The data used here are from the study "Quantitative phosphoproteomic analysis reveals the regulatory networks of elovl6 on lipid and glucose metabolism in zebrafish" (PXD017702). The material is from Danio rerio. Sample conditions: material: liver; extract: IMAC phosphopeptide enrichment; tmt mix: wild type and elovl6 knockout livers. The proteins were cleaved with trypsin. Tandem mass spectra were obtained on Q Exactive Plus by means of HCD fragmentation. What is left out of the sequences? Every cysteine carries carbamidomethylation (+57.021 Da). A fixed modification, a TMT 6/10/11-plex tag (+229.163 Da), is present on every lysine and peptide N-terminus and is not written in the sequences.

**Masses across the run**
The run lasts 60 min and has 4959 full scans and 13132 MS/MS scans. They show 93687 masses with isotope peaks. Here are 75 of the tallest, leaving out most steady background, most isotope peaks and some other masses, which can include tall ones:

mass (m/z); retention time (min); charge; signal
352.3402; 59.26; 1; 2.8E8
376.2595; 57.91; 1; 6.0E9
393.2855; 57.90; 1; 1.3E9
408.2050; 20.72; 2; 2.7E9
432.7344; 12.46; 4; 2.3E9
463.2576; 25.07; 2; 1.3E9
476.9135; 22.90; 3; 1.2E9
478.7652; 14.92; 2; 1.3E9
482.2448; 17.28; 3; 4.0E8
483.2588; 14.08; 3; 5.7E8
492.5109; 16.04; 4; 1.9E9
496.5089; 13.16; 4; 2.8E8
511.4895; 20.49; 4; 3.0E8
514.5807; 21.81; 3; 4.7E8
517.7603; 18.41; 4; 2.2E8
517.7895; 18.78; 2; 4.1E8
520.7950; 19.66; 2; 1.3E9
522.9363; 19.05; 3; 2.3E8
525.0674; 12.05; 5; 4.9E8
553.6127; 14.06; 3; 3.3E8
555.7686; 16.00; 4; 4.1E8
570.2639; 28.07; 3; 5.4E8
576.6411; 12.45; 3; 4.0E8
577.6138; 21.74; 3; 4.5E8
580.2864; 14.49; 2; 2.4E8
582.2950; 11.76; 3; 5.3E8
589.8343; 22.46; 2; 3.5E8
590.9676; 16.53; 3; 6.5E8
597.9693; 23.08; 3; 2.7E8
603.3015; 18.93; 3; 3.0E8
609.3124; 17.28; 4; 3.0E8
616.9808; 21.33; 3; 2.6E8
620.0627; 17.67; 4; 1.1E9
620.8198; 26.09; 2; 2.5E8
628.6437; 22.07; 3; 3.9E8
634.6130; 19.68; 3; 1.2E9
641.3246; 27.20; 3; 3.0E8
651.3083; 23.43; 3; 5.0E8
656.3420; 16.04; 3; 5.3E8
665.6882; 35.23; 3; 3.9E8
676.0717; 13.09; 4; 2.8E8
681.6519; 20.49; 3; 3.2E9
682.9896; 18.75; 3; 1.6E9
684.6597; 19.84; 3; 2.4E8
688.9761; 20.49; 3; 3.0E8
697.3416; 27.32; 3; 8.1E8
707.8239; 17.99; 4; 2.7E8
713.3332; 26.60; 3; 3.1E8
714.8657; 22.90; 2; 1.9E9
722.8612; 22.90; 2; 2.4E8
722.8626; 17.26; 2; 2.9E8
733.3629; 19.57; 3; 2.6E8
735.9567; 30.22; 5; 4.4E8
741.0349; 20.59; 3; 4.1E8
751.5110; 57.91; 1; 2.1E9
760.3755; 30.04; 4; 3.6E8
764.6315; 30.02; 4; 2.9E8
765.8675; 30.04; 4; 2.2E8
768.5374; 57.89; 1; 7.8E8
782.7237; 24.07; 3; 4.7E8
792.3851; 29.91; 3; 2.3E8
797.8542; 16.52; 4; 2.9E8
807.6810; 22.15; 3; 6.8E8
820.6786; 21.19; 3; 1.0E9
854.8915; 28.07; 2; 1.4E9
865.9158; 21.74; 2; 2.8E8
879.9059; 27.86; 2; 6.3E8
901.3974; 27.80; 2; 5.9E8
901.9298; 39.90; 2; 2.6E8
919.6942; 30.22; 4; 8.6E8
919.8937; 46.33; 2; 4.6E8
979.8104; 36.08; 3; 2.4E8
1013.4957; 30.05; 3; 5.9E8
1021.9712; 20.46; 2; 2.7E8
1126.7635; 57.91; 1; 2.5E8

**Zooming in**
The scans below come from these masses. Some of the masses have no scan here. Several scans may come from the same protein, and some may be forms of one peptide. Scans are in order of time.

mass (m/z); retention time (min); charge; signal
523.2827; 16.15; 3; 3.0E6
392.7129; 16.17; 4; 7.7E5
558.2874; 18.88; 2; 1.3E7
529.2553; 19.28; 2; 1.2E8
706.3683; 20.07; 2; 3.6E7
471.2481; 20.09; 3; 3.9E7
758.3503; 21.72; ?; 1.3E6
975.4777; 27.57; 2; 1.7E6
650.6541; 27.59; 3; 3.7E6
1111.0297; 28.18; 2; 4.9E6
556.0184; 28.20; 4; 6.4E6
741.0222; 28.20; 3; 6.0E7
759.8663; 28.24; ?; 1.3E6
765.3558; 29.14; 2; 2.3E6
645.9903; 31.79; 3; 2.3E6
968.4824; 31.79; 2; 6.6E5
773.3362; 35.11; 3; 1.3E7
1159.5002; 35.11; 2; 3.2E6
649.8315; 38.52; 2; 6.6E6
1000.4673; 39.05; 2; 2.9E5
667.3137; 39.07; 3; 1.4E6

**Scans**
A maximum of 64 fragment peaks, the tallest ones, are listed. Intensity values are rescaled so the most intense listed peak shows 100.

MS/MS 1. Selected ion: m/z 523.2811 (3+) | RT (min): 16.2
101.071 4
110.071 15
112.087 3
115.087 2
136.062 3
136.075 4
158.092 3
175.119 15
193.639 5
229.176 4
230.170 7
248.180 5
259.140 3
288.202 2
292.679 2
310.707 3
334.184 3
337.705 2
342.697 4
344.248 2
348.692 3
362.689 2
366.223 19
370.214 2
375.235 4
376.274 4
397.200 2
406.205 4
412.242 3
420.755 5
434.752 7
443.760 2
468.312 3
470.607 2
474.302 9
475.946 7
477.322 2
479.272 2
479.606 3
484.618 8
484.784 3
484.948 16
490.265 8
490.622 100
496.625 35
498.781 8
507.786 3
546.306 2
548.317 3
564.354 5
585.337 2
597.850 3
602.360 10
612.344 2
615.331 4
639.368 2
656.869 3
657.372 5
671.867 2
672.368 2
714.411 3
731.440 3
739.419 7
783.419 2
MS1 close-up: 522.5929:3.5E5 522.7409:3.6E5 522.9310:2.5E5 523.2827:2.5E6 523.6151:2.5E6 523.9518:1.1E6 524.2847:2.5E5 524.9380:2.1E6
Identified fragments:
490.622  precursor-H3PO4+++
366.223  b4-H3PO4++
175.119  y1
110.071  immonium H
602.360  y5
474.302  y4
498.781  b6-H3PO4++
230.170  intact tag
434.752  b5-H3PO4++
739.419  y6
193.639  b1++
375.235  y3
136.075  immonium Y
101.071  immonium Q
406.205  b4-H2O++
158.092  y1-NH3
112.087  immonium R-NH3
731.440  b4-H3PO4
548.317  b7-H3PO4++
468.312  b2-NH3
259.140  y2-NH3
597.850  b8-H3PO4++
292.679  y5-H2O++
585.337  y5-NH3
370.214  y6++
Candidate sequences:
* RVYT(+79.97)HQVVTR, probability 0.99

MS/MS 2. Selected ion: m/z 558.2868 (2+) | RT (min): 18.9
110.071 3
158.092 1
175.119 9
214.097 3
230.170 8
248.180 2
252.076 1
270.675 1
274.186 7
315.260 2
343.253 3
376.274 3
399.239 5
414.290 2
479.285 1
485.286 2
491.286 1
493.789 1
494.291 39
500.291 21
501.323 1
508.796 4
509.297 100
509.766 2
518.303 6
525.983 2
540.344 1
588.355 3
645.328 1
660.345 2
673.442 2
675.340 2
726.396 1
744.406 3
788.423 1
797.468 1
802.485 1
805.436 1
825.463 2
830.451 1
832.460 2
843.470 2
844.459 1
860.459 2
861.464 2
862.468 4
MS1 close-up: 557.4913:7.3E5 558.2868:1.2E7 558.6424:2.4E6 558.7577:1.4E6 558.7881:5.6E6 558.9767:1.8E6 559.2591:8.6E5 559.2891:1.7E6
Identified fragments:
509.297  precursor-H3PO4++
175.119  y1
230.170  intact tag
274.186  y2
744.406  b6-H3PO4
343.253  b1
588.355  b4
675.340  y7-H3PO4
315.260  a1
843.470  b7-H3PO4
414.290  b2
158.092  y1-NH3
501.323  b3
Candidate sequences:
* LASSSS(+79.97)VR, probability 0.60
* LASSS(+79.97)SVR, probability 0.35

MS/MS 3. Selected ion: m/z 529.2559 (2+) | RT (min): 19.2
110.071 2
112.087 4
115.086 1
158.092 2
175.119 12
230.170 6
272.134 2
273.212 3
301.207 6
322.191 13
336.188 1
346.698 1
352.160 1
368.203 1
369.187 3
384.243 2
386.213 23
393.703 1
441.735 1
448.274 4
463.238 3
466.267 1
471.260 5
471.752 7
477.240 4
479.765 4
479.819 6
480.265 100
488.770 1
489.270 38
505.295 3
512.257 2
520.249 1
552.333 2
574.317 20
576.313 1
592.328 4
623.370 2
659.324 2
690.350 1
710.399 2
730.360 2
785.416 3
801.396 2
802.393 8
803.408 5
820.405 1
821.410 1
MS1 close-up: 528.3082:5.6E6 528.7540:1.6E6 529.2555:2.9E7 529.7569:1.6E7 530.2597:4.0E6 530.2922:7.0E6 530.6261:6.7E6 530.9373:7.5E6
Identified fragments:
480.265  precursor-H3PO4++
386.213  y3
574.317  b4-H3PO4
175.119  y1
301.207  b1
230.170  intact tag
448.274  b2
112.087  immonium R-NH3
505.295  b3
369.187  y3-NH3
273.212  a1
785.416  b6-H3PO4
659.324  y6-H3PO4
272.134  y2-NH3
158.092  y1-NH3
512.257  y5-H3PO4
368.203  y3-H2O
520.249  precursor-H2O++
Candidate sequences:
* AFGS(+79.97)PNR, probability 0.70

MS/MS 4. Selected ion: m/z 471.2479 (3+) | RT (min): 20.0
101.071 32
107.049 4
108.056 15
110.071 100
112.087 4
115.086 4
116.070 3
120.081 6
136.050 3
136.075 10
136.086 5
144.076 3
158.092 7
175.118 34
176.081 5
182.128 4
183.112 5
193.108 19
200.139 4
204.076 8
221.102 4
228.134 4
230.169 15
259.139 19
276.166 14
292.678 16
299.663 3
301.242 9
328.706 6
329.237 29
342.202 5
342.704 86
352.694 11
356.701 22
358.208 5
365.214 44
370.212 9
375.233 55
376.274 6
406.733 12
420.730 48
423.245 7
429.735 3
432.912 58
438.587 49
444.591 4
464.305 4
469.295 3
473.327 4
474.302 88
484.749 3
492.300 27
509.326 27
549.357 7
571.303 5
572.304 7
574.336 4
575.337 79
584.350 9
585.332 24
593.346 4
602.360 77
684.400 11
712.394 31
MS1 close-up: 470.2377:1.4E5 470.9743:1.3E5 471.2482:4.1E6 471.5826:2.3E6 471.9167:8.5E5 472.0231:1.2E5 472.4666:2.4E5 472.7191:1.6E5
Against scan 1, this peptide measures about 156.10 Da lighter. Recurring here: scan 1's y1, y3, y4, y5 and y6++.
Identified fragments:
110.071  immonium H
474.302  y4
575.337  b3-H3PO4
602.360  y5
375.233  y3
438.587  precursor-H3PO4+++
420.730  b5-H3PO4++
175.118  y1
101.071  immonium Q
712.394  b4-H3PO4
329.237  b1
492.300  b2
585.332  y5-NH3
356.701  b4-H3PO4++
259.139  y2-NH3
292.678  y5-H2O++
230.169  intact tag
276.166  y2
136.075  immonium Y
370.212  y6++
584.350  y5-H2O
301.242  a1
158.092  y1-NH3
358.208  y3-NH3
464.305  a2
112.087  immonium R-NH3
228.134  QV internal
200.139  QV-CO internal
Candidate sequences:
* VYT(+79.97)HQVVTR, probability 0.99

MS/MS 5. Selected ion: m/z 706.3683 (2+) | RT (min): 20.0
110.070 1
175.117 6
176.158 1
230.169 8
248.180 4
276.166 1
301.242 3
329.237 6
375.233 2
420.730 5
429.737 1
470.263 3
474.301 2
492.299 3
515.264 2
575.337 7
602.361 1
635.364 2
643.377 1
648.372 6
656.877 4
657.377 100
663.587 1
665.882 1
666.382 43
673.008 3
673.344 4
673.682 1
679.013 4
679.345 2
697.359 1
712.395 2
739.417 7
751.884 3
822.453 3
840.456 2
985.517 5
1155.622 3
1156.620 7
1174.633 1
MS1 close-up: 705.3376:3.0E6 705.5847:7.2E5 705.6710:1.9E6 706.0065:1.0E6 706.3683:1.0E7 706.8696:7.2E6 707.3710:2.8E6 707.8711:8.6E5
Same neutral mass as scan 4, in a different charge state and at about the same time. Shared peaks include that scan's b1, b2, y1, y2, y3, y4 and y5.
Identified fragments:
657.377  precursor-H3PO4++
230.169  intact tag
739.417  y6
575.337  b3-H3PO4
329.237  b1
175.117  y1
420.730  b5-H3PO4++
985.517  y8-H3PO4
470.263  b6-H3PO4++
301.242  a1
492.299  b2
822.453  y7-H3PO4
474.301  y4
840.456  b5-H3PO4
375.233  y3
712.395  b4-H3PO4
110.070  immonium H
697.359  precursor-H2O++
276.166  y2
602.361  y5
Candidate sequences:
* VYT(+79.97)HQVVTR, probability 0.99

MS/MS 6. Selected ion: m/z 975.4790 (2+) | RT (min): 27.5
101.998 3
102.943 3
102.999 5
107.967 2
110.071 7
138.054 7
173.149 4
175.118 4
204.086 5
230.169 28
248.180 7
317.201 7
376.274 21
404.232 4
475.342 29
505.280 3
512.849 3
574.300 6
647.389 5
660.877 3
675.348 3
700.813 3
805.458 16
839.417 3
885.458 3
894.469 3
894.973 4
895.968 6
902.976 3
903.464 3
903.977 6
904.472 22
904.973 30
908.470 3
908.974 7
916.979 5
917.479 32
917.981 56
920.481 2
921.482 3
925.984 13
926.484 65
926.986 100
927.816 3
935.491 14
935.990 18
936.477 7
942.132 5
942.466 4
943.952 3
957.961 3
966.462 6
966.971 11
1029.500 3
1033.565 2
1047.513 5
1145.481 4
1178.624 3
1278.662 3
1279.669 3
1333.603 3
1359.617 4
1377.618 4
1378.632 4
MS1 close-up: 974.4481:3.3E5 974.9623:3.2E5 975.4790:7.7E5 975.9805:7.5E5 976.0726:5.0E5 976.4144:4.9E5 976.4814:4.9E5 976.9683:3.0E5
Identified fragments:
926.986  precursor-H3PO4++ isotope
926.484  precursor-H3PO4++
475.342  y2
230.169  intact tag
376.274  y1
805.458  y6
966.971  precursor-H2O++ isotope
317.201  b1
574.300  b4-H3PO4
966.462  precursor-H2O++
647.389  y4
1047.513  b9-H3PO4
1378.632  b13-H3PO4 isotope
1377.618  b13-H3PO4
404.232  b2
1145.481  b9
1279.669  y11 isotope
903.464  y7-NH3
505.280  b3
1278.662  y11
675.348  b5-H3PO4
921.482  y7 isotope
920.481  y7
1033.565  y8
Candidate sequences:
* SSTS(+79.97)TGSLDSAGDVK, probability 0.95

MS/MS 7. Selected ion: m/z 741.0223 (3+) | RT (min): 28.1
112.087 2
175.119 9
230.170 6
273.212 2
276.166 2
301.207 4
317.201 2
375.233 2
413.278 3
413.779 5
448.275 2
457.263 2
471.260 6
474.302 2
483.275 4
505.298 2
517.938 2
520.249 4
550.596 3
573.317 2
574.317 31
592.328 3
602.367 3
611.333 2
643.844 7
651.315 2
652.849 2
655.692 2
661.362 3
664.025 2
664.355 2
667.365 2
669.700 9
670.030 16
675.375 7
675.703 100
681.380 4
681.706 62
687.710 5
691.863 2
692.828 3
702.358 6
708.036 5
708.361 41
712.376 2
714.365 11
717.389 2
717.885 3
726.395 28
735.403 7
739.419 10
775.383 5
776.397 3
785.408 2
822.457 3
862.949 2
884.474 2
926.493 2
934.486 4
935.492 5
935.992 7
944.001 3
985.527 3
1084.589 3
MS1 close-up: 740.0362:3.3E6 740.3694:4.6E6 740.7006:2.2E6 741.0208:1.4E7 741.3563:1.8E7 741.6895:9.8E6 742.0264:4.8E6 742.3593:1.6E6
Relative to scan 1, the neutral mass is about 653.22 Da heavier. Shared peaks include that scan's y1, y3, y4, y5 and y6. Shifted by that mass, divided by the ion's charge: that scan's b1++ to 520.249 (b7++ here).
Identified fragments:
708.361  precursor-H3PO4+++
574.317  b4-H3PO4
726.395  y12-H3PO4++
739.419  y6
175.119  y1
471.260  b7-H3PO4++
230.170  intact tag
775.383  y12++
301.207  b1
520.249  b7++
985.527  y8-H3PO4
692.828  b10-H3PO4++
822.457  y7-H3PO4
602.367  y5
1084.589  y9-H3PO4
273.212  a1
276.166  y2
785.408  b6-H3PO4
505.298  b3
375.233  y3
474.302  y4
112.087  immonium R-NH3
651.315  b9++
448.275  b2
Candidate sequences:
* AFGS(+79.97)PNRVYT(+79.97)HQVVTR, probability 0.99

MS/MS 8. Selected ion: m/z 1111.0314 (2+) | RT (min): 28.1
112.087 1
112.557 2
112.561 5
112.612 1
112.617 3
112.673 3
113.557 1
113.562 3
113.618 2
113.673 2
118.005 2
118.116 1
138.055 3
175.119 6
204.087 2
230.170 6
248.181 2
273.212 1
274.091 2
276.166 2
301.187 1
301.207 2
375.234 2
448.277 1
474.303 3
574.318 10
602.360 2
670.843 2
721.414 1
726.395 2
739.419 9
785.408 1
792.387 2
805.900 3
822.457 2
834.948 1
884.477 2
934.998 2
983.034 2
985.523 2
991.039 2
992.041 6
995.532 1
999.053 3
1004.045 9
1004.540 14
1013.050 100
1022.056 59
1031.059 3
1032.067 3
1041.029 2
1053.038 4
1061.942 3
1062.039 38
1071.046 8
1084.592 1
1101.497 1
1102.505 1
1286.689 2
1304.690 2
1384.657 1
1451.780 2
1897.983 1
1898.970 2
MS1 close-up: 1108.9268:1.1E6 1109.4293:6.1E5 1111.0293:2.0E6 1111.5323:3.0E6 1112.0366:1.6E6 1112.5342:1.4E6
Same neutral mass as scan 7, at another charge and at about the same time. The peaks in common include scan 7's b1, b2, y1, y2, y3, y4, y5 and y6.
Identified fragments:
1062.039  precursor-H3PO4++
574.318  b4-H3PO4
739.419  y6
175.119  y1
230.170  intact tag
474.303  y4
301.207  b1
602.360  y5
276.166  y2
726.395  y12-H3PO4++
375.234  y3
1451.780  y12-H3PO4
822.457  y7-H3PO4
985.523  y8-H3PO4
273.212  a1
1102.505  precursor-NH3++
1084.592  y9-H3PO4
785.408  b6-H3PO4
1384.657  b10-H3PO4
112.087  immonium R-NH3
448.277  b2
721.414  y6-H2O
Candidate sequences:
* AFGS(+79.97)PNRVYT(+79.97)HQVVTR, probability 0.99

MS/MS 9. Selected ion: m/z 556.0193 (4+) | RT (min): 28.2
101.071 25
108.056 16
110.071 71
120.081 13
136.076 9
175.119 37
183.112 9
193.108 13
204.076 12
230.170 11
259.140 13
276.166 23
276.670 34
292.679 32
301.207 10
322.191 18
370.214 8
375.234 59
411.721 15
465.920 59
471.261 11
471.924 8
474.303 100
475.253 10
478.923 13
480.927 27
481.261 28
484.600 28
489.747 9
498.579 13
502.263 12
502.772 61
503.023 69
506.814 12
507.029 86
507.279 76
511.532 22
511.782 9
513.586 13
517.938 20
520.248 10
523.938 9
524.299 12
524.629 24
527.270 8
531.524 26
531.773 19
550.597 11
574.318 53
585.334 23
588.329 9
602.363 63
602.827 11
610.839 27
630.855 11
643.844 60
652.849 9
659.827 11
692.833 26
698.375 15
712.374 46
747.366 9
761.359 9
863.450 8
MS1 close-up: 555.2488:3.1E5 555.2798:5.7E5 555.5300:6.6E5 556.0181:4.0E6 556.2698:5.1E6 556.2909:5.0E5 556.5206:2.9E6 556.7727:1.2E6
The same neutral mass as scan 8, at another charge and at about the same time. Shared peaks include that scan's b1, y1, y2, y3, y4 and y5.
Identified fragments:
474.303  y4
110.071  immonium H
602.363  y5
375.234  y3
574.318  b4-H3PO4
175.119  y1
292.679  y5-H2O++
531.524  precursor-H3PO4++++
692.833  b10-H3PO4++
101.071  immonium Q
585.334  y5-NH3
276.166  y2
531.773  precursor-H3PO4++++ isotope
120.081  immonium F
259.140  y2-NH3
230.170  intact tag
471.261  b7-H3PO4++
301.207  b1
520.248  b7++
136.076  immonium Y
761.359  b11-H3PO4++
370.214  y6++
Candidate sequences:
* AFGS(+79.97)PNRVYT(+79.97)HQVVTR, probability 0.60
* AFGS(+79.97)PNRVY(+79.97)THQVVTR, probability 0.40

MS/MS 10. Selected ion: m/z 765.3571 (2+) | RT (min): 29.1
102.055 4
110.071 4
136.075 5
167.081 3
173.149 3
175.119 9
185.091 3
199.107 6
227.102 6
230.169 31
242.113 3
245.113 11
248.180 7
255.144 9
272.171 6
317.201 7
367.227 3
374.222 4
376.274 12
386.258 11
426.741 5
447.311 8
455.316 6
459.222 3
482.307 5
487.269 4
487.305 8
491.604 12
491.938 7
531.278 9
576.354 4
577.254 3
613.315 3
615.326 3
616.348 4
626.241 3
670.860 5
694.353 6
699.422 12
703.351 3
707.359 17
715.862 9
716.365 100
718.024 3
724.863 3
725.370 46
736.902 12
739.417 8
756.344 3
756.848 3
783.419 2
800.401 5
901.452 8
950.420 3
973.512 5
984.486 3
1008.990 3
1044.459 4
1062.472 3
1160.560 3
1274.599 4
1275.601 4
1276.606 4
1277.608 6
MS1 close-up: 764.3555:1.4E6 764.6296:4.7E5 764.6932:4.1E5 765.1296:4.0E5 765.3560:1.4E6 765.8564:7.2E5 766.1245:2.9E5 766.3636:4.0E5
Identified fragments:
716.365  precursor-H3PO4++
725.370  y6-H2O
230.169  intact tag
255.144  y2-NH3
531.278  b3-H3PO4
175.119  y1
901.452  y8
317.201  b1
272.171  y2
199.107  TP internal
800.401  y7
482.307  y4
984.486  y9-H3PO4
1160.560  b9-H3PO4
756.848  precursor-NH3++
756.344  precursor-H2O++
950.420  b7-H3PO4
Candidate sequences:
* SMT(+79.97)TGCTPIPR, probability 0.95

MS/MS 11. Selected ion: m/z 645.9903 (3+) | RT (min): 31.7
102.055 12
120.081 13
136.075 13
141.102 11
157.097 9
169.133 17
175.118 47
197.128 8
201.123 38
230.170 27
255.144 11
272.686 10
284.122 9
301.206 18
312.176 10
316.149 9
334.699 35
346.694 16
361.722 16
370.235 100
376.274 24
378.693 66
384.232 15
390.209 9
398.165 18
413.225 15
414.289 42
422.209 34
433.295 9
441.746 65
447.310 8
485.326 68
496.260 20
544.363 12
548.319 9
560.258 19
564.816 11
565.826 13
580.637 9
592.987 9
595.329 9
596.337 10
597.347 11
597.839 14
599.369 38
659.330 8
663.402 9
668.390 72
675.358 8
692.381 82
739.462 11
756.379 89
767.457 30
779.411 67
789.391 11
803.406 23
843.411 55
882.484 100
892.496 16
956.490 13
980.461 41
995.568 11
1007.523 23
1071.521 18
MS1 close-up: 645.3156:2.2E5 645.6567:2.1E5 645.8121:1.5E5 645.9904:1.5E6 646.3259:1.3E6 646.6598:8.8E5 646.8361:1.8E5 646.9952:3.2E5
Identified fragments:
882.484  b7-H3PO4
756.379  y6
692.381  y6-CH4SO
668.390  b5-H3PO4
485.326  b3
779.411  y7-CH4SO
378.693  y6++
843.411  y7
175.118  y1
414.289  b2
980.461  b7
201.123  IS internal
599.369  b4
422.209  y7++
767.457  b6-H3PO4
230.170  intact tag
1007.523  y9-CH4SO
496.260  y4-CH4SO
560.258  y4
1071.521  y9
301.206  b1
169.133  PV-CO internal
346.694  y6-CH4SO++
892.496  y8-CH4SO
413.225  y3
956.490  y8
995.568  b8-H3PO4
312.176  y2
390.209  y7-CH4SO++
595.329  y5-CH4SO
316.149  DIS internal
659.330  y5
197.128  PV internal
Candidate sequences:
* AIANS(+79.97)VDISPVM(+15.99)THR, probability 0.99

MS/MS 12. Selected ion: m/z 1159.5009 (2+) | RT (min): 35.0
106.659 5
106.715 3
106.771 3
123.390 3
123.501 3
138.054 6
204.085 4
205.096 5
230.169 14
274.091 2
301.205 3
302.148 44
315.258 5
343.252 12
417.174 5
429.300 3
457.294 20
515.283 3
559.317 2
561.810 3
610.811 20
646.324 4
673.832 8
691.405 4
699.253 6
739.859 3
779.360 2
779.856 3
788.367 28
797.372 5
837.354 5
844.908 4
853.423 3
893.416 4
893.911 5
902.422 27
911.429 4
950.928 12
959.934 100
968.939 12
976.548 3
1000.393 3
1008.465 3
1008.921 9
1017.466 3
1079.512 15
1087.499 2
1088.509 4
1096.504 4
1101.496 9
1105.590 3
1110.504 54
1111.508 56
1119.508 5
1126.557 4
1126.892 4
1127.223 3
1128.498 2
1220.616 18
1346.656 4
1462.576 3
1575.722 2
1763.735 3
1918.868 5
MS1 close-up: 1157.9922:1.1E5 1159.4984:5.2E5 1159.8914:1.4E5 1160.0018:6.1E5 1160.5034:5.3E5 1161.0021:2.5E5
Identified fragments:
959.934  b16-H3PO4++
1110.504  precursor-H3PO4++
302.148  y2
788.367  b13-H3PO4++
902.422  b15-H3PO4++
457.294  b2
1220.616  b8
230.169  intact tag
343.252  b1
1008.921  b16++
673.832  b10-H3PO4++
417.174  y3
205.096  y1
315.258  a1
1918.868  b16-H3PO4
837.354  b13++
844.908  b14-H3PO4++
691.405  b4
1346.656  b10-H3PO4
429.300  a2
1000.393  y10-H3PO4
1105.590  b7
1008.465  b17-H3PO4++
976.548  b6
1575.722  b13-H3PO4
Candidate sequences:
* LNPHREEDGS(+79.97)GGDLDDPW, probability 0.99

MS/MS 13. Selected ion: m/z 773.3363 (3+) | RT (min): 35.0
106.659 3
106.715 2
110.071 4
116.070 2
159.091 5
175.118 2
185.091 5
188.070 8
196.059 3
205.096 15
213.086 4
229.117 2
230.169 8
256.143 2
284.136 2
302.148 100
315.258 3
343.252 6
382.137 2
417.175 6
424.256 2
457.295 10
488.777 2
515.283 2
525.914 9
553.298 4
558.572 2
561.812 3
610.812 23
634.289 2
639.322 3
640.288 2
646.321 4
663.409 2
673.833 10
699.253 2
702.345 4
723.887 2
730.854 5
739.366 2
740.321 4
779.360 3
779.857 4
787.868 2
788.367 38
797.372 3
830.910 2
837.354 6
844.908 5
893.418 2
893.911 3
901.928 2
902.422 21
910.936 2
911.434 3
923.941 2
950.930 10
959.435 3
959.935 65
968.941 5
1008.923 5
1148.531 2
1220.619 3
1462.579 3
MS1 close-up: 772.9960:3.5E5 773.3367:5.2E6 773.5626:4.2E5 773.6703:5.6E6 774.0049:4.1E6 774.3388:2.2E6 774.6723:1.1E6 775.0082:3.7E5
The same neutral mass as scan 12, in a different charge state and at about the same time. Shared peaks include scan 12's b1, b2, b8, b13++, b16++, y1, y2 and y3.
Identified fragments:
302.148  y2
959.935  b16-H3PO4++
788.367  b13-H3PO4++
610.812  b8++
902.422  b15-H3PO4++
205.096  y1
457.295  b2
673.833  b10-H3PO4++
230.169  intact tag
417.175  y3
343.252  b1
837.354  b13++
185.091  DP-CO internal
159.091  immonium W
844.908  b14-H3PO4++
730.854  b12-H3PO4++
1008.923  b16++
110.071  immonium H
213.086  DP internal
553.298  b7++
702.345  b11-H3PO4++
1220.619  b8
639.322  b9++
315.258  a1
424.256  b5++
284.136  y2-H2O
488.777  b6++
229.117  DL internal
Candidate sequences:
* LNPHREEDGS(+79.97)GGDLDDPW, probability 0.99

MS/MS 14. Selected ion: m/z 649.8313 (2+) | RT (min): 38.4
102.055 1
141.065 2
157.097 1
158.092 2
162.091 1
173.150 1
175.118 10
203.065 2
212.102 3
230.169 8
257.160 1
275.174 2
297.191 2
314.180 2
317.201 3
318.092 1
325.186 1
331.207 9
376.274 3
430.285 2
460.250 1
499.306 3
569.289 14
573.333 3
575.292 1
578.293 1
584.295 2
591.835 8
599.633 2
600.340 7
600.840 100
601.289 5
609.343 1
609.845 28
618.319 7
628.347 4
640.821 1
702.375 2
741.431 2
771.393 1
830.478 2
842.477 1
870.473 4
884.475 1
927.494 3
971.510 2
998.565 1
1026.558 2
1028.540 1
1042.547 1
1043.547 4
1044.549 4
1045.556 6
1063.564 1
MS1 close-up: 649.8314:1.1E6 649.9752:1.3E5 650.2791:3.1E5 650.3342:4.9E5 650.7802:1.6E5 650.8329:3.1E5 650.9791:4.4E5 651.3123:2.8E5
Identified fragments:
600.840  precursor-H3PO4++
569.289  a3
175.118  y1
331.207  y3
230.169  intact tag
870.473  b6-H3PO4
628.347  b4-H3PO4
317.201  b1
927.494  b7-H3PO4
573.333  y5
499.306  b3-H3PO4
741.431  b5-H3PO4
158.092  y1-NH3
702.375  y6
430.285  b2
1026.558  b8-H3PO4
314.180  y3-NH3
771.393  y7-H3PO4
640.821  precursor-H2O++
257.160  y2-NH3
460.250  y4
157.097  GV internal
884.475  y8-H3PO4
102.055  immonium E
Candidate sequences:
* SLS(+79.97)ELEGVR, probability 0.99

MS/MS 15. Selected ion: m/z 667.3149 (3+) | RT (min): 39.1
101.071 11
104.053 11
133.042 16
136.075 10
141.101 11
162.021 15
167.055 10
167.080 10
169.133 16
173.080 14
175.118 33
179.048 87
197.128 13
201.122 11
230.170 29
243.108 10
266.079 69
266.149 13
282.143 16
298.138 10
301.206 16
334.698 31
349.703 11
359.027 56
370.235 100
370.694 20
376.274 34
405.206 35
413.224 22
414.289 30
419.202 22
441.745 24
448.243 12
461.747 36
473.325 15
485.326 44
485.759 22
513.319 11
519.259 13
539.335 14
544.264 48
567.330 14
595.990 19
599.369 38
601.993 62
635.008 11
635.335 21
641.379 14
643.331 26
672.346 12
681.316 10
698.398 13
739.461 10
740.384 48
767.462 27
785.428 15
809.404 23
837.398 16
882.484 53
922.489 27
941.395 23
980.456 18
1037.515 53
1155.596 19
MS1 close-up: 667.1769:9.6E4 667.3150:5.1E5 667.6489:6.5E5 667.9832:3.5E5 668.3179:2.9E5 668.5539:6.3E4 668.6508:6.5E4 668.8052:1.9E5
Relative to scan 11, this peptide measures about 63.97 Da heavier. The peaks in common include scan 11's b1, b2, b3, b4, b7, y1 and y3.
Identified fragments:
882.484  b7-H3PO4
1037.515  y9-H3PO4
544.264  y4
740.384  y6
485.326  b3
599.369  b4
461.747  y8-H3PO4++
405.206  y7-H3PO4++
175.118  y1
414.289  b2
230.170  intact tag
922.489  y8-H3PO4
767.462  b6-H3PO4
643.331  y5
809.404  y7-H3PO4
413.224  y3
370.694  y6++
980.456  b7
301.206  b1
519.259  y9-H3PO4++
104.053  immonium M
Candidate sequences:
* AIANS(+79.97)VDIS(+79.97)PVMTHR, probability 0.99

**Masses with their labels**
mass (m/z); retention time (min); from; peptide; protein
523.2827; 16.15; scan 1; RVYT(+79.97)HQVVTR; cdk7
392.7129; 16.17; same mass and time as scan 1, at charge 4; RVYT(+79.97)HQVVTR; cdk7
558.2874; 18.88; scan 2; LASSSS(+79.97)VR (site uncertain); Arf-GAP with coiled-coil, ANK repeat and PH domain-containing protein 2-like isoform X1 (A0AC58IHQ1)
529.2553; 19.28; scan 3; AFGS(+79.97)PNR (uncertain); cdk7, if the peptide is right
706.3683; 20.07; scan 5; VYT(+79.97)HQVVTR; cdk7
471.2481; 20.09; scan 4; VYT(+79.97)HQVVTR; cdk7
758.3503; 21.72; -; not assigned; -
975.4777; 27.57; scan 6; SSTS(+79.97)TGSLDSAGDVK; Arf-GAP with coiled-coil, ANK repeat and PH domain-containing protein 2-like isoform X1 (A0AC58IHQ1)
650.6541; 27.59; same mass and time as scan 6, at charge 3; SSTS(+79.97)TGSLDSAGDVK; Arf-GAP with coiled-coil, ANK repeat and PH domain-containing protein 2-like isoform X1 (A0AC58IHQ1)
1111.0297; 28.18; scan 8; AFGS(+79.97)PNRVYT(+79.97)HQVVTR; cdk7
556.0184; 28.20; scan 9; AFGS(+79.97)PNRVYT(+79.97)HQVVTR (site uncertain); cdk7
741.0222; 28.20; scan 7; AFGS(+79.97)PNRVYT(+79.97)HQVVTR; cdk7
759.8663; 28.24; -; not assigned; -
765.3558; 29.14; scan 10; SMT(+79.97)TGCTPIPR; dbn1
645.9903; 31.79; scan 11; AIANS(+79.97)VDISPVM(+15.99)THR; dbn1
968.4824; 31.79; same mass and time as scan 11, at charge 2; AIANS(+79.97)VDISPVM(+15.99)THR; dbn1
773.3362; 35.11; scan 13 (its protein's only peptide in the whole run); LNPHREEDGS(+79.97)GGDLDDPW; ppm1bb (rests on one peptide)
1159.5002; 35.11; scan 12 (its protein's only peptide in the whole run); LNPHREEDGS(+79.97)GGDLDDPW; ppm1bb (rests on one peptide)
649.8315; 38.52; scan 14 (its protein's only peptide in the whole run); SLS(+79.97)ELEGVR; osbp (rests on one peptide)
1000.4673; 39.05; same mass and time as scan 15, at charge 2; AIANS(+79.97)VDIS(+79.97)PVMTHR; dbn1
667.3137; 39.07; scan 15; AIANS(+79.97)VDIS(+79.97)PVMTHR; dbn1

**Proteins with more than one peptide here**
- Scans 1, 4, 5, 7, 8 and 9: 3 peptides of Cyclin-dependent kinase 7 (cdk7, Q2V6H0). These scans cover residues 161-176 of its 345 residues. Scan 3 may belong here too.
- Scans 2 and 6: 2 peptides of Arf-GAP with coiled-coil, ANK repeat and PH domain-containing protein 2-like isoform X1 (LOC141380259, A0AC58IHQ1). These scans cover residues 143-157 and 318-325 of its 563 residues.
- Scans 10, 11 and 15: 2 peptides of Drebrin (dbn1, A0A8M3ALR8). These scans cover residues 300-314 and 361-371 of its 588 residues.